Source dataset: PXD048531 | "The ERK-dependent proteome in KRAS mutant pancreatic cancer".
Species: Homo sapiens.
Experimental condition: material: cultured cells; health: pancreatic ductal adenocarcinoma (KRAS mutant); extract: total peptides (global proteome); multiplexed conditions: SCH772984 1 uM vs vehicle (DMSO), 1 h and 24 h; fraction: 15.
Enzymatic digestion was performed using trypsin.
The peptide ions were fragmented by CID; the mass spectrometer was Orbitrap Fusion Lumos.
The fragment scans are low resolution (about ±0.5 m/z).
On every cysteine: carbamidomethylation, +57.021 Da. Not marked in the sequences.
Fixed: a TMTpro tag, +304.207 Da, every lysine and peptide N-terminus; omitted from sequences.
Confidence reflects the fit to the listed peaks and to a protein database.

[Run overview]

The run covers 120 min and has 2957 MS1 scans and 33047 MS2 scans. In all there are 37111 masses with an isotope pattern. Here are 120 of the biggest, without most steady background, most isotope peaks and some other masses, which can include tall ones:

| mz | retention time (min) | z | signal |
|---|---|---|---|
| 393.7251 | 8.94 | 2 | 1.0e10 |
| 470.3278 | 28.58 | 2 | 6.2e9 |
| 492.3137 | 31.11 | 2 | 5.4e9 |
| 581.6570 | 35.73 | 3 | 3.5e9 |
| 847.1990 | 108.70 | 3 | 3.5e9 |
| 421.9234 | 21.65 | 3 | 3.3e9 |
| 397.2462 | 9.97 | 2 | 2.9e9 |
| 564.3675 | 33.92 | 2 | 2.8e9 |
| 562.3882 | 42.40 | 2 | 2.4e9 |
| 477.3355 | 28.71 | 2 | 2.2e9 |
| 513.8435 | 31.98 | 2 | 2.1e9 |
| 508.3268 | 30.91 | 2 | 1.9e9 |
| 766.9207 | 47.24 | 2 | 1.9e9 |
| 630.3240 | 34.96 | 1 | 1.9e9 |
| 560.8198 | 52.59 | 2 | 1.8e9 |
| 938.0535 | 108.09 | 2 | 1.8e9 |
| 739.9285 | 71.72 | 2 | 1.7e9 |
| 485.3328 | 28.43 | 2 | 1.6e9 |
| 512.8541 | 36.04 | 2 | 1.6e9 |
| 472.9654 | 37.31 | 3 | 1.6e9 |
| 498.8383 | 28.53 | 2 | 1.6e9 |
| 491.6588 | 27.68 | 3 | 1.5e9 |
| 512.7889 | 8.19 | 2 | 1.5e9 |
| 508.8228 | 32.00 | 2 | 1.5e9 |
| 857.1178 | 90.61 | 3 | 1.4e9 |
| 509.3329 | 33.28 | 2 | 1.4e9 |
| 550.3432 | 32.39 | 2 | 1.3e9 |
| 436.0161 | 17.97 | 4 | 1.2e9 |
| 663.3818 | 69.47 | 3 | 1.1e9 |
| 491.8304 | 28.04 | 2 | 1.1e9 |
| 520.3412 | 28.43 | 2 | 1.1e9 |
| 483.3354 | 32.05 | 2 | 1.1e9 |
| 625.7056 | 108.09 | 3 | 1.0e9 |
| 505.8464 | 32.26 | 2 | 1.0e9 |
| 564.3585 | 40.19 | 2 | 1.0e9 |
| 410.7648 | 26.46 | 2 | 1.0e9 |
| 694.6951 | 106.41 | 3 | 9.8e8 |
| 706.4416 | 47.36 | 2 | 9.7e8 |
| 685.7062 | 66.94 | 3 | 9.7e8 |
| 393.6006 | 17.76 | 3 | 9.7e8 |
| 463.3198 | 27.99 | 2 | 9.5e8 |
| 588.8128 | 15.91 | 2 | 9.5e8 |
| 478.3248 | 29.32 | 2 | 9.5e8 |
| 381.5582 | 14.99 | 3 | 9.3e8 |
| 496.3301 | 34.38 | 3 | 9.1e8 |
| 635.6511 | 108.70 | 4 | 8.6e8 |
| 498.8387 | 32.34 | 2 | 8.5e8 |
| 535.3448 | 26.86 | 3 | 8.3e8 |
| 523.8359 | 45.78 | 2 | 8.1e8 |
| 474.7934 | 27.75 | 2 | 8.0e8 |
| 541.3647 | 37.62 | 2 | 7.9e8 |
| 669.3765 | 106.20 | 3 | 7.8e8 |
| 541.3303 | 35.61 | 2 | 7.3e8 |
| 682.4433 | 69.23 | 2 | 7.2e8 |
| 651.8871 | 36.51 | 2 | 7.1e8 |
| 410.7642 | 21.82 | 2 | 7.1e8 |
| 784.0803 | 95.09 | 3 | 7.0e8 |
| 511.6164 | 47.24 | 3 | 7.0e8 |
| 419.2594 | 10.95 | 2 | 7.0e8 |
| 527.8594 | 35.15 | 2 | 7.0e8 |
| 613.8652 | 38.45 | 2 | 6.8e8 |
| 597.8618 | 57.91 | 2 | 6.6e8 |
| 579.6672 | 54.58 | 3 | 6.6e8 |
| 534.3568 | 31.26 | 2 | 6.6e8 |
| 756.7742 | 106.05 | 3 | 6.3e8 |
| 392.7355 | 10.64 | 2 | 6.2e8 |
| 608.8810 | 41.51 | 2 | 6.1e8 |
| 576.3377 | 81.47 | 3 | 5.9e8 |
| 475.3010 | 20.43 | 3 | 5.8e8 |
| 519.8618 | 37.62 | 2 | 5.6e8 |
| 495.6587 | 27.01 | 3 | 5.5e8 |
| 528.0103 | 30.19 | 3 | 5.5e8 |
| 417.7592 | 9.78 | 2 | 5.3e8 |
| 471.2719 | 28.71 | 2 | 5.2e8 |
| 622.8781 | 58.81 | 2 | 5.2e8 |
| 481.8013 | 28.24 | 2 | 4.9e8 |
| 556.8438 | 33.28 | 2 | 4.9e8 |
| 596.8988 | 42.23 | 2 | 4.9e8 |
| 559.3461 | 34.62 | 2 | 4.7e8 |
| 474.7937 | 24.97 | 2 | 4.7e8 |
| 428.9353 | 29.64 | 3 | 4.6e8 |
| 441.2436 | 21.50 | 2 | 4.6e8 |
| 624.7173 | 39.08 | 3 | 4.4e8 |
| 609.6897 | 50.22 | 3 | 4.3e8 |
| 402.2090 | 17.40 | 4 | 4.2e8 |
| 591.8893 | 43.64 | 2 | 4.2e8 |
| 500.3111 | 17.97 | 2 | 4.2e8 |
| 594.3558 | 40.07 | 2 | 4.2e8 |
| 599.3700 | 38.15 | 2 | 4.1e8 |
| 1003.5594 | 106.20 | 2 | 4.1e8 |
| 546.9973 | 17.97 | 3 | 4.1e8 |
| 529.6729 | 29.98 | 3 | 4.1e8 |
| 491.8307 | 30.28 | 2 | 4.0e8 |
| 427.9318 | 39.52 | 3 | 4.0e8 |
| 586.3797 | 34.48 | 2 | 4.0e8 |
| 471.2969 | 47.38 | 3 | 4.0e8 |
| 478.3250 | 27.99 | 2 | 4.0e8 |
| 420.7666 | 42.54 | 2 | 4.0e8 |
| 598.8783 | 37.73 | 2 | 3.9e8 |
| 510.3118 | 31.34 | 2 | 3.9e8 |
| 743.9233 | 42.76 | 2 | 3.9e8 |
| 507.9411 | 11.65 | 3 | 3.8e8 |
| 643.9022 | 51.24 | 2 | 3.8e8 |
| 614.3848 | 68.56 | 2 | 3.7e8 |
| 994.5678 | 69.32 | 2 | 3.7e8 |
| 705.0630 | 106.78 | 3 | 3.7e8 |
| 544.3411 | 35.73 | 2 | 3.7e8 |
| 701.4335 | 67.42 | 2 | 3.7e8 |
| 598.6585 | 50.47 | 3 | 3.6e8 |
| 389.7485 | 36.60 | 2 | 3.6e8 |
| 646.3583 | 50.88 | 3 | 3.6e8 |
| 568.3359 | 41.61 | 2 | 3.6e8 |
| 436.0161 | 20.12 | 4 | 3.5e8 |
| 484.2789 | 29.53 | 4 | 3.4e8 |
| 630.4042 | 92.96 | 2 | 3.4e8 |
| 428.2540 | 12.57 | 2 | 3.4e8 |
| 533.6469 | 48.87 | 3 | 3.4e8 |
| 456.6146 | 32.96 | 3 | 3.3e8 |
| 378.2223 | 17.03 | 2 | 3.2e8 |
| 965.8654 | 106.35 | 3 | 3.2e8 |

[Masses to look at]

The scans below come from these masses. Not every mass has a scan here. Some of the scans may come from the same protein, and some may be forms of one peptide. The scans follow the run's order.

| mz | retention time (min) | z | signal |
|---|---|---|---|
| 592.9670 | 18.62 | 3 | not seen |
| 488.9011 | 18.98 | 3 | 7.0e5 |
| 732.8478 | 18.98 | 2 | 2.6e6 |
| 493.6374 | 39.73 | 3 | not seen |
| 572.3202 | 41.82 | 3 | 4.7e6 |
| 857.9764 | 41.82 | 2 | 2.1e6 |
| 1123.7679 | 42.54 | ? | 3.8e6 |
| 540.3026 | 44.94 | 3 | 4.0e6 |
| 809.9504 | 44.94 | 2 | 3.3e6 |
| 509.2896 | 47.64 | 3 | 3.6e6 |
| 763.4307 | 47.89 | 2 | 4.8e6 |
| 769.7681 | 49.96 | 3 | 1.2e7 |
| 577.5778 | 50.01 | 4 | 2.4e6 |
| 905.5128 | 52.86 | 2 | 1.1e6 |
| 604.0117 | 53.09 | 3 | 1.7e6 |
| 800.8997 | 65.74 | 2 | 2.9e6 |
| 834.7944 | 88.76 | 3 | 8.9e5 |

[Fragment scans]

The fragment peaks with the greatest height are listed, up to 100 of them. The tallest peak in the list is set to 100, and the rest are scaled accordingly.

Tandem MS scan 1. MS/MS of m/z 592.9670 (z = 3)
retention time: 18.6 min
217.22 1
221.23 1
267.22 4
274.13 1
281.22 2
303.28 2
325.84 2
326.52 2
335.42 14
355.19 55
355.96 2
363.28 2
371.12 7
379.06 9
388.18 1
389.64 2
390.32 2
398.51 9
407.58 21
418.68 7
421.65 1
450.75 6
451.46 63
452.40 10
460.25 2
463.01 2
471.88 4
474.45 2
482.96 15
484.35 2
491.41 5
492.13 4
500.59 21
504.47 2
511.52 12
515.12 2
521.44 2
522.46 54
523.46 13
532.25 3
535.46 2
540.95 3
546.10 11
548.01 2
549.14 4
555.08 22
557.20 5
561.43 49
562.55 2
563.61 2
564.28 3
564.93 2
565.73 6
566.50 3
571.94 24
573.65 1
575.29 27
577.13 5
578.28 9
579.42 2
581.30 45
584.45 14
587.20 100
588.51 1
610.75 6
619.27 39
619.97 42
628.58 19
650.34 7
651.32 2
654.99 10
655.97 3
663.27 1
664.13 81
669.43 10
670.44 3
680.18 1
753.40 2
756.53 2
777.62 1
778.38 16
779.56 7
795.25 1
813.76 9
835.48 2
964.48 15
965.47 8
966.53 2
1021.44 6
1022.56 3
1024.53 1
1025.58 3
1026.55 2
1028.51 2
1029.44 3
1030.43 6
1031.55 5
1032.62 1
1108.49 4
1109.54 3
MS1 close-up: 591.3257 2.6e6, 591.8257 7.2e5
Explained peaks: 335.42 -> y3^2+; 379.06 -> y4^2+; 398.51 -> y5-H2O^2+; 407.58 -> y5^2+; 451.46 -> y1; 452.40 -> y1 M+1; 471.88 -> y6^2+; 482.96 -> b6^2+; 500.59 -> y7^2+; 511.52 -> b7^2+; 522.46 -> y2; 523.46 -> y2 M+1; 546.10 -> b8-H2O^2+; 555.08 -> b8^2+; 561.43 -> b2-H2O; 562.55 -> b2-H2O M+1; 564.28 -> y8^2+; 587.20 -> precursor-H2O^3+; 619.27 -> b9-H2O^2+; 628.58 -> b9^2+; 650.34 -> b3; 651.32 -> b3 M+1; 654.99 -> b10-H2O^2+; 664.13 -> b10^2+; 669.43 -> y3; 670.44 -> y3 M+1; 778.38 -> b4; 779.56 -> b4 M+1; 835.48 -> b5; 964.48 -> b6; 965.47 -> b6 M+1; 1021.44 -> b7; 1022.56 -> b7 M+1; 1108.49 -> b8; 1109.54 -> b8 M+1
Match: NCAQGEGSM[Oxidation]AK
P(correct): 0.99
From: (E3-independent) E2 ubiquitin-conjugating enzyme (UBE2O, Q9C0C9)

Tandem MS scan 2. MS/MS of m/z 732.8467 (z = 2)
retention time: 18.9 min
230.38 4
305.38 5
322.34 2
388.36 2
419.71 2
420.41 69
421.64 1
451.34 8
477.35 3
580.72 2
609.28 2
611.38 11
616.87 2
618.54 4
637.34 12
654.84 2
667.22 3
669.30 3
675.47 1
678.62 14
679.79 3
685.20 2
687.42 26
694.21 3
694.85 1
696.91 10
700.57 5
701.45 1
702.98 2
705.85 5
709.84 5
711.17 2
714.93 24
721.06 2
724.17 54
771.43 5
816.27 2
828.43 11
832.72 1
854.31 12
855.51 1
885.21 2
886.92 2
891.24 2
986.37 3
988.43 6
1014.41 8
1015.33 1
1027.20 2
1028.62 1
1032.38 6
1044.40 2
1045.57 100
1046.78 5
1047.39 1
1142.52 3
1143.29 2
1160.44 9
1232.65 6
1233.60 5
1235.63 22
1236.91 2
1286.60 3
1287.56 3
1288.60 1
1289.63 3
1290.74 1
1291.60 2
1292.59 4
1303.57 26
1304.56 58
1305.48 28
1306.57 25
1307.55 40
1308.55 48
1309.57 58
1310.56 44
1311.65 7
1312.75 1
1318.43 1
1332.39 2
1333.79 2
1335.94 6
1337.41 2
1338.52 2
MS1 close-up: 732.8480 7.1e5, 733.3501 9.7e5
Explained peaks: 420.41 -> b1; 451.34 -> y1; 477.35 -> b2; 611.38 -> y2; 637.34 -> b3; 694.21 -> b4; 724.17 -> precursor-H2O^2+; 771.43 -> y3; 828.43 -> y4; 854.31 -> b5; 986.37 -> a6; 988.43 -> y5; 1014.41 -> b6; 1015.33 -> b6 M+1; 1045.57 -> y6
Match: DGCGCCK
P(correct): 0.99
From: CCN family member 1 (CCN1, O00622) (or a close relative)

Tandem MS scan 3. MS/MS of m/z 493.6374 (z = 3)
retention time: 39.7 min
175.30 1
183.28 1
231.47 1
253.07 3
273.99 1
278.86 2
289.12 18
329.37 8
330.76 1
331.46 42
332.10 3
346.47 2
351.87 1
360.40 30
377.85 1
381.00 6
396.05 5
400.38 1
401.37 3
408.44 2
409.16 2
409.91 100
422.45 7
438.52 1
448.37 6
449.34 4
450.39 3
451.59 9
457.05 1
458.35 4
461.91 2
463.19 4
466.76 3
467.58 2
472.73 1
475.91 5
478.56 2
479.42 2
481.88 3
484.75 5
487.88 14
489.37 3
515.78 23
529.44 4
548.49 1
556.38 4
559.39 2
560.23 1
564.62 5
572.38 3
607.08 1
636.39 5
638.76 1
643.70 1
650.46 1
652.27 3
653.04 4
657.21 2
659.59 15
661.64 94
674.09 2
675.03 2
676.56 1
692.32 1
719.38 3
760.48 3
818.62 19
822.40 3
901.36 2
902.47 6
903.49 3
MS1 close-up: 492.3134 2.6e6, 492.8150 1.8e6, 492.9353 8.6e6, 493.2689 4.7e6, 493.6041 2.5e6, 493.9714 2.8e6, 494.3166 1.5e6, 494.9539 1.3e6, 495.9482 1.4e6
Explained peaks: 331.46 -> y3^2+; 360.40 -> b3^2+; 381.00 -> y4^2+; 409.91 -> b4^2+; 451.59 -> y1; 487.88 -> precursor-H2O^3+; 556.38 -> b2; 564.62 -> y2; 661.64 -> y3; 719.38 -> b3; 818.62 -> b4
Match: NHYVPLK
P(correct): 0.95
From: Uveal autoantigen with coiled-coil domains and ankyrin repeats (UACA, Q9BZF9)

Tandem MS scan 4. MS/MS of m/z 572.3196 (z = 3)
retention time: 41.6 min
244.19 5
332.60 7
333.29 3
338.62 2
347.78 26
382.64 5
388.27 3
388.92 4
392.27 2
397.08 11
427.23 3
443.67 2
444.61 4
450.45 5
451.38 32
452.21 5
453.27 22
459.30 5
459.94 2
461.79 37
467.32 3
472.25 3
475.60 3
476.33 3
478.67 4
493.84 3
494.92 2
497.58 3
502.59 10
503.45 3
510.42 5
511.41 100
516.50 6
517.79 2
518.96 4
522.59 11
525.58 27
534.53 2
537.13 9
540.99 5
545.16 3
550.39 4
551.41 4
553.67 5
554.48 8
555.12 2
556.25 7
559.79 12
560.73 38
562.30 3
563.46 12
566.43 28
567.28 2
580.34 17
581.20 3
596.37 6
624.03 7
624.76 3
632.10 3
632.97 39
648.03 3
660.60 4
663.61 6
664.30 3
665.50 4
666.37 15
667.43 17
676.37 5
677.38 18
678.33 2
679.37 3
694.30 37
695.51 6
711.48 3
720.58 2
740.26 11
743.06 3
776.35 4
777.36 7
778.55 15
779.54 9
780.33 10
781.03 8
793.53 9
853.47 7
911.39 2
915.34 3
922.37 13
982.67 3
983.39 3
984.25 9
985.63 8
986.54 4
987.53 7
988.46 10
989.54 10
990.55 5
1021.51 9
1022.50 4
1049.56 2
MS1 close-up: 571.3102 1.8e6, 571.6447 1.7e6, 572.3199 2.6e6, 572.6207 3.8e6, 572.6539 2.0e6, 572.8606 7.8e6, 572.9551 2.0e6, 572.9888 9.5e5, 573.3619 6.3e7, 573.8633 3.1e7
Explained peaks: 347.78 -> y3^2+; 392.27 -> b1; 397.08 -> b5^2+ or y4^2+; 451.38 -> y1; 452.21 -> y1 M+1; 461.79 -> y5^2+ or b6^2+; 511.41 -> b7^2+; 566.43 -> precursor-H2O^3+; 580.34 -> y2; 581.20 -> y2 M+1; 632.97 -> b9^2+; 677.38 -> y3-NH3; 678.33 -> y3-NH3 M+1; 679.37 -> b4; 694.30 -> y3; 793.53 -> y4 or b5; 922.37 -> b6 or y5; 1021.51 -> b7; 1022.50 -> b7 M+1
Match: SSLSNEVNEK
P(correct): 0.99
From: Uveal autoantigen with coiled-coil domains and ankyrin repeats (UACA, Q9BZF9)

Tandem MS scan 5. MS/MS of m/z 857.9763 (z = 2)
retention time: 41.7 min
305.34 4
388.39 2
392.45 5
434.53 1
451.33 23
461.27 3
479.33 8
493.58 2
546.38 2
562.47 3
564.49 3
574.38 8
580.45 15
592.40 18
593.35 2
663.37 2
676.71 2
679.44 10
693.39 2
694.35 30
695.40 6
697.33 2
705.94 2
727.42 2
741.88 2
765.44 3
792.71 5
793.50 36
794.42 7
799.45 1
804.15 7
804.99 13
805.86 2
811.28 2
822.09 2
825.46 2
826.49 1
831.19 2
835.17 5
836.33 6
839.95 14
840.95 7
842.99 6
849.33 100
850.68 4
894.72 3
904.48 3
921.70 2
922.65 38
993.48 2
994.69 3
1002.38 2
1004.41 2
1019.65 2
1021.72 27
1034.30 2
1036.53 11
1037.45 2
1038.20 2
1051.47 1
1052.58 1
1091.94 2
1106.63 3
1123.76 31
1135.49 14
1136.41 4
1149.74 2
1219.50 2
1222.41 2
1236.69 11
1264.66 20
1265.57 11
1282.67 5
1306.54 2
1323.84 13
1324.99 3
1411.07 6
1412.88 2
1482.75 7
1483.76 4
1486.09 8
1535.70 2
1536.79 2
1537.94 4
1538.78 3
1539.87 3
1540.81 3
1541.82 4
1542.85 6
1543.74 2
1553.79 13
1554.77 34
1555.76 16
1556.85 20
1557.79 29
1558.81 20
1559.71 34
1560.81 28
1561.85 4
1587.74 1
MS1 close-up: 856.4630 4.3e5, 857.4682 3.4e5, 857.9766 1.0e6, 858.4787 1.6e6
Same neutral mass as scan 4, in a different charge state and at about the same time. Recurring here: that scan's b1, b4, b7, y2 and y3.
Explained peaks: 392.45 -> b1; 451.33 -> y1 or a2; 461.27 -> b2-H2O; 479.33 -> b2; 564.49 -> a3; 574.38 -> b3-H2O; 580.45 -> y2; 592.40 -> b3; 593.35 -> b3 M+1; 679.44 -> b4; 694.35 -> y3; 695.40 -> y3 M+1; 765.44 -> a5; 793.50 -> y4 or b5; 849.33 -> precursor-H2O^2+; 922.65 -> y5; 1021.72 -> b7; 1036.53 -> y6; 1037.45 -> y6 M+1; 1106.63 -> y7-NH3; 1123.76 -> y7; 1135.49 -> b8; 1136.41 -> b8 M+1; 1236.69 -> y8; 1264.66 -> b9; 1265.57 -> b9 M+1; 1323.84 -> y9; 1324.99 -> y9 M+1
Match: SSLSNEVNEK
P(correct): 0.99
From: Uveal autoantigen with coiled-coil domains and ankyrin repeats (UACA, Q9BZF9)

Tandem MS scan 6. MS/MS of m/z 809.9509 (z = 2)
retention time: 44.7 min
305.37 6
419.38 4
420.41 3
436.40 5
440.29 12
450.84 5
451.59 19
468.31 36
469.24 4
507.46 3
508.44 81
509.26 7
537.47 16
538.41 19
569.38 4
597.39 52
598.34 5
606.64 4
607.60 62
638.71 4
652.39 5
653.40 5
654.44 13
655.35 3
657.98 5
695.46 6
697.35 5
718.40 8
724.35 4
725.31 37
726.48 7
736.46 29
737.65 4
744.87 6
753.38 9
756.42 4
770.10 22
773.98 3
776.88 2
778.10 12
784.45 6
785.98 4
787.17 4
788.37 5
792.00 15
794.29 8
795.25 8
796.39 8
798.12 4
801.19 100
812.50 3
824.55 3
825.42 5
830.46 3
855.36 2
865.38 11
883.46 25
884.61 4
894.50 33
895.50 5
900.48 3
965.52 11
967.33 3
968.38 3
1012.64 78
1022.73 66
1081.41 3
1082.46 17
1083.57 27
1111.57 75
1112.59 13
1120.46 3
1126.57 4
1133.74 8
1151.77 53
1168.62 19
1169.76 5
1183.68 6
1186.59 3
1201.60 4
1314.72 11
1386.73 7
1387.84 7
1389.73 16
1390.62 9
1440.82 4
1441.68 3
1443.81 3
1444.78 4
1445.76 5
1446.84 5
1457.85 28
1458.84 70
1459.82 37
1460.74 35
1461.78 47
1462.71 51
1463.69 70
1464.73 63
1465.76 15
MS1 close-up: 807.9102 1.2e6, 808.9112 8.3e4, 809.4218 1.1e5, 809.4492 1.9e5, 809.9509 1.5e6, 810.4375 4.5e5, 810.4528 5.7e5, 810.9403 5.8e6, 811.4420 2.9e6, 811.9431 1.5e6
Explained peaks: 440.29 -> a1; 451.59 -> y1; 468.31 -> b1; 469.24 -> b1 M+1; 508.44 -> y2; 509.26 -> y2 M+1; 569.38 -> a2; 597.39 -> b2; 598.34 -> b2 M+1; 607.60 -> y3; 654.44 -> b3; 655.35 -> b3 M+1; 697.35 -> a4; 718.40 -> y4-H2O; 725.31 -> b4; 726.48 -> b4 M+1; 736.46 -> y4; 737.65 -> y4 M+1; 801.19 -> precursor-H2O^2+; 812.50 -> b5; 865.38 -> b6-H2O; 883.46 -> b6; 884.61 -> b6 M+1; 894.50 -> y6; 895.50 -> y6 M+1; 965.52 -> y7; 1012.64 -> b7; 1022.73 -> y8; 1083.57 -> a8; 1111.57 -> b8; 1112.59 -> b8 M+1; 1133.74 -> y9-H2O; 1151.77 -> y9; 1168.62 -> b9; 1169.76 -> b9 M+1
Match: YEGASAEVGK
P(correct): 0.99
From: Uveal autoantigen with coiled-coil domains and ankyrin repeats (UACA, Q9BZF9)

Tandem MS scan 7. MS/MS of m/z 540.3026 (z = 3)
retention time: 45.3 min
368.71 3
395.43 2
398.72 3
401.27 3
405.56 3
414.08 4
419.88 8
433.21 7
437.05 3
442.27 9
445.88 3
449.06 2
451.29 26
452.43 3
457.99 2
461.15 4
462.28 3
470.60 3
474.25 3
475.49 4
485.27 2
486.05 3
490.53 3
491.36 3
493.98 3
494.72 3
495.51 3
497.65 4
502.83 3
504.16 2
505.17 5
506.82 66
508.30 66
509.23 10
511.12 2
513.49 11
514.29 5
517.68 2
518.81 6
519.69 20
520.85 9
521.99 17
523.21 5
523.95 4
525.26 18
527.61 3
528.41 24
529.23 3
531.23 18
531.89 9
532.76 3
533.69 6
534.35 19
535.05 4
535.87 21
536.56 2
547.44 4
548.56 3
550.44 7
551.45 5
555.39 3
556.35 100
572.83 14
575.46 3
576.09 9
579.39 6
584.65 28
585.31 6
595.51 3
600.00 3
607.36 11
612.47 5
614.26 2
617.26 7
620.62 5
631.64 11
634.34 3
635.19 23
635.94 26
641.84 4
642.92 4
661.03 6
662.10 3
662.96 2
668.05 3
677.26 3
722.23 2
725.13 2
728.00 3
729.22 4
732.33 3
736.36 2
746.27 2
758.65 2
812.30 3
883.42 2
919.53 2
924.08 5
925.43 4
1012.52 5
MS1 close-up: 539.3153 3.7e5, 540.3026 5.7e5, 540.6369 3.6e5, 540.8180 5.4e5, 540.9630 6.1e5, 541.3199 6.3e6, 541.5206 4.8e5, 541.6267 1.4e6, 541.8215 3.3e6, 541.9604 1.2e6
The same neutral mass as scan 6, at another charge. Recurring here: scan 6's b5, b6, b7, y1, y2, y3 and y4.
Explained peaks: 442.27 -> b6^2+; 451.29 -> y1; 452.43 -> y1 M+1; 506.82 -> b7^2+; 508.30 -> y2; 509.23 -> y2 M+1; 534.35 -> precursor-H2O^3+; 556.35 -> b8^2+; 576.09 -> y9^2+ or b9-H2O^2+; 584.65 -> b9^2+; 607.36 -> y3; 736.36 -> y4; 812.30 -> b5; 883.42 -> b6; 1012.52 -> b7
Match: YEGASAEVGK
P(correct): 0.99
From: Uveal autoantigen with coiled-coil domains and ankyrin repeats (UACA, Q9BZF9)

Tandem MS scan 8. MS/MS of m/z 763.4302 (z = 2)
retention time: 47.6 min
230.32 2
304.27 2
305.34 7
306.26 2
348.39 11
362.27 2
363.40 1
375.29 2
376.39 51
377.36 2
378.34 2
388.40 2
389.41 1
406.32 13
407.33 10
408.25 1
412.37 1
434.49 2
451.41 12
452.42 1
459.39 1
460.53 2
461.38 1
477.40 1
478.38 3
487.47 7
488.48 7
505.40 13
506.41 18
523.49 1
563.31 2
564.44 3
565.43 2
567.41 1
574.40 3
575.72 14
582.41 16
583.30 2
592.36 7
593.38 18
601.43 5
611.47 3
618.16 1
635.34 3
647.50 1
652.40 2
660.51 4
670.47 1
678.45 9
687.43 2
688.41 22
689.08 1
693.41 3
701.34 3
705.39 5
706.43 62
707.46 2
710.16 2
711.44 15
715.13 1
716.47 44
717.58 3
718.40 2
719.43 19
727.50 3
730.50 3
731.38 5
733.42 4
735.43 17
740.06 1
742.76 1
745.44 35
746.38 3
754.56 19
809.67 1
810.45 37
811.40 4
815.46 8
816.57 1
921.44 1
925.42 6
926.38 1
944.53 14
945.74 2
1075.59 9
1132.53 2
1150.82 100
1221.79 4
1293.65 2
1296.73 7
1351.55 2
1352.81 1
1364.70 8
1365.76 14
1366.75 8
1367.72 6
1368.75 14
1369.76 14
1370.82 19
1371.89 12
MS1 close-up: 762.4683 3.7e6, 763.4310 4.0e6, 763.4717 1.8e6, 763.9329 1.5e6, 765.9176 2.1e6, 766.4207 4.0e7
Explained peaks: 348.39 -> a1; 376.39 -> b1; 377.36 -> b1 M+1; 451.41 -> y1; 452.42 -> y1 M+1; 564.44 -> y2-H2O; 575.72 -> y7^2+; 582.41 -> y2; 583.30 -> y2 M+1; 601.43 -> b3; 688.41 -> a4; 693.41 -> y3-H2O; 711.44 -> y3; 716.47 -> b4; 717.58 -> b4 M+1; 754.56 -> precursor-H2O^2+; 810.45 -> y4; 811.40 -> y4 M+1; 815.46 -> b5; 816.57 -> b5 M+1; 925.42 -> y5; 926.38 -> y5 M+1; 944.53 -> b6; 1075.59 -> b7; 1150.82 -> y7
Match: APQDVEMK
P(correct): 0.99
From: 26S proteasome non-ATPase regulatory subunit 3 (PSMD3, O43242) (or a close relative)

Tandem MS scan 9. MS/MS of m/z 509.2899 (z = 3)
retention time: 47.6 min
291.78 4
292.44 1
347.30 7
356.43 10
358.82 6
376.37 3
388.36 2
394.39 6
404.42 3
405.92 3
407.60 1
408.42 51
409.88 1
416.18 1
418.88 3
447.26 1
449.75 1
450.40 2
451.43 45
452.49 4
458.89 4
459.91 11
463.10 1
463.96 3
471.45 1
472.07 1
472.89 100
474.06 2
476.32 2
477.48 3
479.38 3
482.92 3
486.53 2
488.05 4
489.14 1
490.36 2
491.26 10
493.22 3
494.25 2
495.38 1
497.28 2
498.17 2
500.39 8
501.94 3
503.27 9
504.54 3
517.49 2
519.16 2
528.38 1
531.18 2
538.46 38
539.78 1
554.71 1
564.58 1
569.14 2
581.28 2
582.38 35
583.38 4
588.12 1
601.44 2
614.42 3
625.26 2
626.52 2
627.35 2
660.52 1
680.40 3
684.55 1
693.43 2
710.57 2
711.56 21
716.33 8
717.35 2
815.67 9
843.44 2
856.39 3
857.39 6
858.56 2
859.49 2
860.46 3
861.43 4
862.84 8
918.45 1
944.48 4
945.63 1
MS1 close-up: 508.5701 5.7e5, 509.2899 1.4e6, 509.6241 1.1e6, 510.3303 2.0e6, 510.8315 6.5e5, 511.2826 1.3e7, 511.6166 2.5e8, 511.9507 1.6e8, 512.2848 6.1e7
The same neutral mass as scan 8, in a different charge state and at about the same time. Recurring here: scan 8's b1, b4, b5, b6, y1, y2 and y3.
Explained peaks: 356.43 -> y3^2+; 358.82 -> b4^2+; 376.37 -> b1; 405.92 -> y4^2+; 408.42 -> b5^2+; 451.43 -> y1; 452.49 -> y1 M+1; 472.89 -> b6^2+; 503.27 -> precursor-H2O^3+; 538.46 -> b7^2+; 582.38 -> y2; 711.56 -> y3; 716.33 -> b4; 717.35 -> b4 M+1; 815.67 -> b5; 944.48 -> b6; 945.63 -> b6 M+1
Match: APQDVEMK
P(correct): 0.99
From: 26S proteasome non-ATPase regulatory subunit 3 (PSMD3, O43242) (or a close relative)

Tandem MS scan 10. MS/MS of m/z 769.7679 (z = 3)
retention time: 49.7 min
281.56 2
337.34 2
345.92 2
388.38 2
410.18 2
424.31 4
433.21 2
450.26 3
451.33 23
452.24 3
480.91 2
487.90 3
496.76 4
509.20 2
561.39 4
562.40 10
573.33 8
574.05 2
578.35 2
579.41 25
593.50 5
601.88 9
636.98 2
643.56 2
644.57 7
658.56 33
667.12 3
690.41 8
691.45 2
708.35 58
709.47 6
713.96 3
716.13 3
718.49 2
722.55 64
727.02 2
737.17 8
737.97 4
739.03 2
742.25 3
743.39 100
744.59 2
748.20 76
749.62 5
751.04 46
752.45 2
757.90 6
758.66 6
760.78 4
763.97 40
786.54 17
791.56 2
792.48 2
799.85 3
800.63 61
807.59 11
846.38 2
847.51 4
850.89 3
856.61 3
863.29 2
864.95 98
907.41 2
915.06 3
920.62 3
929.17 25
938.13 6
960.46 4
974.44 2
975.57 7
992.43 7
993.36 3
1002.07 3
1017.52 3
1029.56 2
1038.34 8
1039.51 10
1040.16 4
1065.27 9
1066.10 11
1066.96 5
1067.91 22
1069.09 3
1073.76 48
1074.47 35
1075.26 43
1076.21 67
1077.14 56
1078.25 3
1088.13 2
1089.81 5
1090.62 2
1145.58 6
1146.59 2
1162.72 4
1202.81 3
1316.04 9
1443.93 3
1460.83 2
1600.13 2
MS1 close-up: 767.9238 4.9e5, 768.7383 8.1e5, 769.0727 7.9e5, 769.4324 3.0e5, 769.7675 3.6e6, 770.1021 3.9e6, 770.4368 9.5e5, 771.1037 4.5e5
Explained peaks: 451.33 -> y1; 452.24 -> y1 M+1; 562.40 -> y2-NH3; 579.41 -> y2; 601.88 -> b8^2+; 658.56 -> b9^2+; 690.41 -> a3 or y3-H2O; 708.35 -> y3; 709.47 -> y3 M+1; 718.49 -> b3; 722.55 -> b10^2+; 751.04 -> b11^2+; 763.97 -> precursor-H2O^3+; 786.54 -> y12-H2O^2+; 800.63 -> b12^2+; 807.59 -> y4; 864.95 -> b13^2+; 929.17 -> b14^2+ or y14-H2O^2+; 938.13 -> y14^2+; 960.46 -> b5; 975.57 -> y6-NH3; 1017.52 -> b6; 1145.58 -> b7; 1146.59 -> b7 M+1; 1162.72 -> y8; 1202.81 -> b8; 1316.04 -> b9; 1443.93 -> b10; 1460.83 -> y11; 1600.13 -> b12
Match: QREELGQGLQGVEQK
P(correct): 0.99
From: Cytoskeleton-associated protein 4 (CKAP4, Q07065)

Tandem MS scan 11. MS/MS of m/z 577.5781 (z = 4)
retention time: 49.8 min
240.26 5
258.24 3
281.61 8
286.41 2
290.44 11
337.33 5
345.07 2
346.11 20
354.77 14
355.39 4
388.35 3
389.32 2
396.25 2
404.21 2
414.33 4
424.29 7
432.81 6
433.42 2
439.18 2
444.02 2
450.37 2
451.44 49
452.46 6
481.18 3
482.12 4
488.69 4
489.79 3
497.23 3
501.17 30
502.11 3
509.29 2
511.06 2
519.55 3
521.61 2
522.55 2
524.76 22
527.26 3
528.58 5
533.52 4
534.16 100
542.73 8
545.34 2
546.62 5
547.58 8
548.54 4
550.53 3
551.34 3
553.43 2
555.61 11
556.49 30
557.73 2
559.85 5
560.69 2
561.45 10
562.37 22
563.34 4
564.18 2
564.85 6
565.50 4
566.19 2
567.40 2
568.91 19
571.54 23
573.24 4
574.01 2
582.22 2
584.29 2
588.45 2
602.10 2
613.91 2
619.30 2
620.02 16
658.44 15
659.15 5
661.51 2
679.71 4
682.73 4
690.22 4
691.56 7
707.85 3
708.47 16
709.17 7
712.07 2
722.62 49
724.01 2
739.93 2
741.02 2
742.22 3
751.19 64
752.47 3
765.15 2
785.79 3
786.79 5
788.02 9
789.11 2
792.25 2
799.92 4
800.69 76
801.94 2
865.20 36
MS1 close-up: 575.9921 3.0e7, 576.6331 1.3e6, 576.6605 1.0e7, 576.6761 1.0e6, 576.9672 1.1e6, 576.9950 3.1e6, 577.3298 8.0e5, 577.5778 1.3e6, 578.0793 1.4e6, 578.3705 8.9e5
The same neutral mass as scan 10, in a different charge state and at about the same time. Recurring here: scan 10's b9^2+, b10^2+, b11^2+, b12^2+, b13^2+, y1 and y3.
Explained peaks: 290.44 -> y2^2+; 354.77 -> y3^2+; 451.44 -> y1; 452.46 -> y1 M+1; 561.45 -> a2 or y2-H2O; 562.37 -> y2-NH3; 563.34 -> y2-NH3 M+1; 658.44 -> b9^2+; 708.47 -> y3; 722.62 -> b10^2+; 751.19 -> b11^2+; 800.69 -> b12^2+; 865.20 -> b13^2+
Match: QREELGQGLQGVEQK
P(correct): 0.99
From: Cytoskeleton-associated protein 4 (CKAP4, Q07065)

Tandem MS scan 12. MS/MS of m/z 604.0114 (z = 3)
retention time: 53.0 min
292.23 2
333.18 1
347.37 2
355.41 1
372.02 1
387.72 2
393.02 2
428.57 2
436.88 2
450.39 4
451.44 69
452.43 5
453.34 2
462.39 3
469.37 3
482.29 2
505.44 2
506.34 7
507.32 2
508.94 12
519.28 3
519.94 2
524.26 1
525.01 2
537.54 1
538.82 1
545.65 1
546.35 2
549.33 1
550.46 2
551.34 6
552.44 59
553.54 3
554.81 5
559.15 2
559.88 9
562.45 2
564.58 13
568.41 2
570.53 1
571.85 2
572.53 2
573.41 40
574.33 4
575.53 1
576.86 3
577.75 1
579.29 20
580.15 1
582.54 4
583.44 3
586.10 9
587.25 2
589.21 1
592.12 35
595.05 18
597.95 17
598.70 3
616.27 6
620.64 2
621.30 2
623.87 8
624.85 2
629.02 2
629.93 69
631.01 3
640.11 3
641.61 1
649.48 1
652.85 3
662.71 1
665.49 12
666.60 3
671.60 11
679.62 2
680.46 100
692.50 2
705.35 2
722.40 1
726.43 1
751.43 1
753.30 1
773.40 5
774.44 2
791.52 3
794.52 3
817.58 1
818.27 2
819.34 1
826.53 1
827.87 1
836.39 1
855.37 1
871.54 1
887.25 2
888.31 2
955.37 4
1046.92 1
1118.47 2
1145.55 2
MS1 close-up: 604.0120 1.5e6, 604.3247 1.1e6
Explained peaks: 451.44 -> y1; 452.43 -> y1 M+1; 462.39 -> y5^2+; 506.34 -> b2; 507.32 -> b2 M+1; 508.94 -> b7^2+; 519.28 -> y6^2+; 552.44 -> y2; 553.54 -> y2 M+1; 564.58 -> b8-H2O^2+; 573.41 -> b8^2+; 597.95 -> precursor-H2O^3+; 629.93 -> b9^2+; 652.85 -> y9^2+; 665.49 -> y3; 666.60 -> y3 M+1; 671.60 -> b10-H2O^2+; 680.46 -> b10^2+; 773.40 -> b5; 774.44 -> b5 M+1; 794.52 -> y4
Match: SNPGLNEEITK
P(correct): 0.99
From: DNA repair and recombination protein RAD54B (RAD54B, Q9Y620)

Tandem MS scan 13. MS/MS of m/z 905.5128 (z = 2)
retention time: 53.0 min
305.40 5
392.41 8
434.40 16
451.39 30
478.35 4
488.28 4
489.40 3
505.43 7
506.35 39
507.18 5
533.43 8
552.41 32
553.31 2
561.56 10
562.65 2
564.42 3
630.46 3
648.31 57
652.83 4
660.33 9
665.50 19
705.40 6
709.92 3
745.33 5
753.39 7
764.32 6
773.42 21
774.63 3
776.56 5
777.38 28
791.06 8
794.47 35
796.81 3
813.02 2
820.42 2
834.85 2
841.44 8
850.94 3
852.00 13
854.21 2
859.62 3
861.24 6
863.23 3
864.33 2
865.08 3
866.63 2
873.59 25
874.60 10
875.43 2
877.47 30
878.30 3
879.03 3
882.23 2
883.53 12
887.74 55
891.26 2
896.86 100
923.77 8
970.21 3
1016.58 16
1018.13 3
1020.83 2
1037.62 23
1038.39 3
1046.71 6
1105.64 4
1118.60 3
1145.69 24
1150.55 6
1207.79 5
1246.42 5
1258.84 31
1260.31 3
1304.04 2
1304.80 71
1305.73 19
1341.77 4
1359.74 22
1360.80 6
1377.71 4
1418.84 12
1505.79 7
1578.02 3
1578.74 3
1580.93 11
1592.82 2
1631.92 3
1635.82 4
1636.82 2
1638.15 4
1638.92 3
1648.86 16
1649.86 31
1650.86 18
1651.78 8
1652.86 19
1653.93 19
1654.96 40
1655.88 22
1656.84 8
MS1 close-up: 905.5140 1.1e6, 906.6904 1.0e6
The same neutral mass as scan 12, at another charge and at about the same time. Recurring here: scan 12's b2, b5, y1, y2, y3 and y4.
Explained peaks: 392.41 -> b1; 434.40 -> y1-NH3; 451.39 -> y1; 478.35 -> a2; 488.28 -> b2-H2O; 506.35 -> b2; 507.18 -> b2 M+1; 552.41 -> y2; 553.31 -> y2 M+1; 660.33 -> b4; 665.50 -> y3; 709.92 -> y10^2+; 773.42 -> b5; 776.56 -> y4-H2O; 794.47 -> y4; 887.74 -> b6; 896.86 -> precursor-H2O^2+; 923.77 -> y5; 1016.58 -> b7; 1037.62 -> y6; 1145.69 -> b8; 1207.79 -> y8; 1258.84 -> b9; 1304.80 -> y9; 1305.73 -> y9 M+1; 1341.77 -> b10-H2O; 1359.74 -> b10; 1360.80 -> b10 M+1; 1418.84 -> y10
Match: SNPGLNEEITK
P(correct): 0.99
From: DNA repair and recombination protein RAD54B (RAD54B, Q9Y620)

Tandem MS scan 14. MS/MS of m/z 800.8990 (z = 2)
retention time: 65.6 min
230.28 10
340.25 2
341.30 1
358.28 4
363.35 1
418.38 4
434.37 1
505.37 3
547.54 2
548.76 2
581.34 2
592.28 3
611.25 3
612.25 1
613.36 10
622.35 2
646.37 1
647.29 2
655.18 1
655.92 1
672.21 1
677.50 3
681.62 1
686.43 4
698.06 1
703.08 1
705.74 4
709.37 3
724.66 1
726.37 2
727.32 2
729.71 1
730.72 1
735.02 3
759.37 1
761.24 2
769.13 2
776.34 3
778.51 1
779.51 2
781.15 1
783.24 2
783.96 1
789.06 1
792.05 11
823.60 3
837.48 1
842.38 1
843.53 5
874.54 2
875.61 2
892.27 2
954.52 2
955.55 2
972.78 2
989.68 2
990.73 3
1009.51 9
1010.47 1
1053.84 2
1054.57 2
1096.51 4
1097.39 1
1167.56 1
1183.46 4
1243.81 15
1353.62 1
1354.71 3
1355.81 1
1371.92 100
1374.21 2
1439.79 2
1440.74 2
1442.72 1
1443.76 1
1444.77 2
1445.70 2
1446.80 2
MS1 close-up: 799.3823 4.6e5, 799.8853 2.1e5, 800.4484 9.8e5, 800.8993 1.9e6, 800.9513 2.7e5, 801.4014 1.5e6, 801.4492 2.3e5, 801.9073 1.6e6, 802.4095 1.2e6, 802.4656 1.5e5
Explained peaks: 230.28 -> y2; 340.25 -> y3-H2O; 358.28 -> y3; 418.38 -> b1; 505.37 -> y4; 592.28 -> y5; 709.37 -> b3; 792.05 -> precursor-H2O^2+; 823.60 -> b4; 874.54 -> y8-H2O; 892.27 -> y8; 1009.51 -> b6; 1010.47 -> b6 M+1; 1096.51 -> b7; 1097.39 -> b7 M+1; 1183.46 -> y10; 1243.81 -> b8; 1354.71 -> b9-NH3; 1355.81 -> b9-NH3 M+1; 1371.92 -> b9
Match: IYQNGESFQPN
P(correct): 0.99
From: CCN family member 1 (CCN1, O00622)

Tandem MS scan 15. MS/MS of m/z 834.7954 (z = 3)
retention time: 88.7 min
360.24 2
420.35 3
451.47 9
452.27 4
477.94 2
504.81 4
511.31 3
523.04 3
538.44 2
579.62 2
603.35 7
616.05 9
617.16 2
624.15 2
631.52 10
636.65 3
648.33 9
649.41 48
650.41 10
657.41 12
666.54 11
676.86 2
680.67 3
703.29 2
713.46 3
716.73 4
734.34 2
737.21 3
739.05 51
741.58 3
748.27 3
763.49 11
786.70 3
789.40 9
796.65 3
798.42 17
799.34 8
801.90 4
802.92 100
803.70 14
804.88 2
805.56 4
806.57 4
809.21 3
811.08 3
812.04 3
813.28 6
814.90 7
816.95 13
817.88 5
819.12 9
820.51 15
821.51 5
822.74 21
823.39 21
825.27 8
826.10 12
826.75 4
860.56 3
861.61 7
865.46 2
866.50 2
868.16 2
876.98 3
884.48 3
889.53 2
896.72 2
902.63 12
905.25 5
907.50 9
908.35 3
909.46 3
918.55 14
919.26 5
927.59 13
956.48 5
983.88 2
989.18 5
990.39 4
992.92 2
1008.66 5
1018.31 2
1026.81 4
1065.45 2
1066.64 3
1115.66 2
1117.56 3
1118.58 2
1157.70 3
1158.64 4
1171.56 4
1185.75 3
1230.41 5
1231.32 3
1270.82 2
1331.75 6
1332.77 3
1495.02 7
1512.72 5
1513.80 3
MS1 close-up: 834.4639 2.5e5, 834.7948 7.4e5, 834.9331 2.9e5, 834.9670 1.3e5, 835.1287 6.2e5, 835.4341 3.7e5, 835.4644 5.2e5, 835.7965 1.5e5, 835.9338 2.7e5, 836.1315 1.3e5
Explained peaks: 451.47 -> y1; 616.05 -> b9^2+; 631.52 -> y3-H2O; 649.41 -> y3; 650.41 -> y3 M+1; 657.41 -> b10-H2O^2+; 666.54 -> b10^2+; 739.05 -> b11-H2O^2+; 763.49 -> y4; 789.40 -> b5 or b12-H2O^2+; 798.42 -> b12^2+; 820.51 -> y5; 821.51 -> y5 M+1; 889.53 -> y6-H2O; 902.63 -> b6; 907.50 -> y6; 908.35 -> y6 M+1; 918.55 -> b15-H2O^2+; 927.59 -> b15^2+; 1008.66 -> y7; 1117.56 -> b8; 1118.58 -> b8 M+1; 1171.56 -> y8; 1331.75 -> b10; 1332.77 -> b10 M+1
Match: QALN[Deamidated]GLSQLTYTSGNPTK
P(correct): 0.90
From: Uveal autoantigen with coiled-coil domains and ankyrin repeats (UACA, Q9BZF9)

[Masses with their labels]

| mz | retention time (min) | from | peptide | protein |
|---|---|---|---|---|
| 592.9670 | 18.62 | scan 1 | NCAQGEGSM[Oxidation]AK | UBE2O |
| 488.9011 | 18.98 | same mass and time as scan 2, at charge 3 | DGCGCCK | CCN1 (or a close relative) |
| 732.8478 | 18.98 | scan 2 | DGCGCCK | CCN1 (or a close relative) |
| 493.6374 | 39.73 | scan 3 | NHYVPLK | UACA |
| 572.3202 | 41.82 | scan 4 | SSLSNEVNEK | UACA |
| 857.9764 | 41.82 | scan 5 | SSLSNEVNEK | UACA |
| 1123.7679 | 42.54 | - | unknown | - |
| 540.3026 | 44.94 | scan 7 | YEGASAEVGK | UACA |
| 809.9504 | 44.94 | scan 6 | YEGASAEVGK | UACA |
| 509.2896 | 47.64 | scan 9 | APQDVEMK | PSMD3 (or a close relative) |
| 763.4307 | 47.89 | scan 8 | APQDVEMK | PSMD3 (or a close relative) |
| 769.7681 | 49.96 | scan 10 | QREELGQGLQGVEQK | CKAP4 |
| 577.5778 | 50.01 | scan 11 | QREELGQGLQGVEQK | CKAP4 |
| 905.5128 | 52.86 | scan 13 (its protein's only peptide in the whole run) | SNPGLNEEITK | RAD54B (rests on one peptide) |
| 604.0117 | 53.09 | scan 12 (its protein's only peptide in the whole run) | SNPGLNEEITK | RAD54B (rests on one peptide) |
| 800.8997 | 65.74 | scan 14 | IYQNGESFQPN | CCN1 |
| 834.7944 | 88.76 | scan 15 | QALN[Deamidated]GLSQLTYTSGNPTK | UACA |

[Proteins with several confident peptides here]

- Scans 2 and 14: 2 peptides of CCN family member 1 (CCN1, O00622). These scans cover residues 48-54 and 106-116 of its 381 residues. 1 of the peptides could also come from a close relative.
- Scans 3, 4, 5, 6, 7 and 15: 4 peptides of Uveal autoantigen with coiled-coil domains and ankyrin repeats (UACA, Q9BZF9). These scans cover residues 553-562, 637-646, 742-748 and 1333-1350 of its 1416 residues.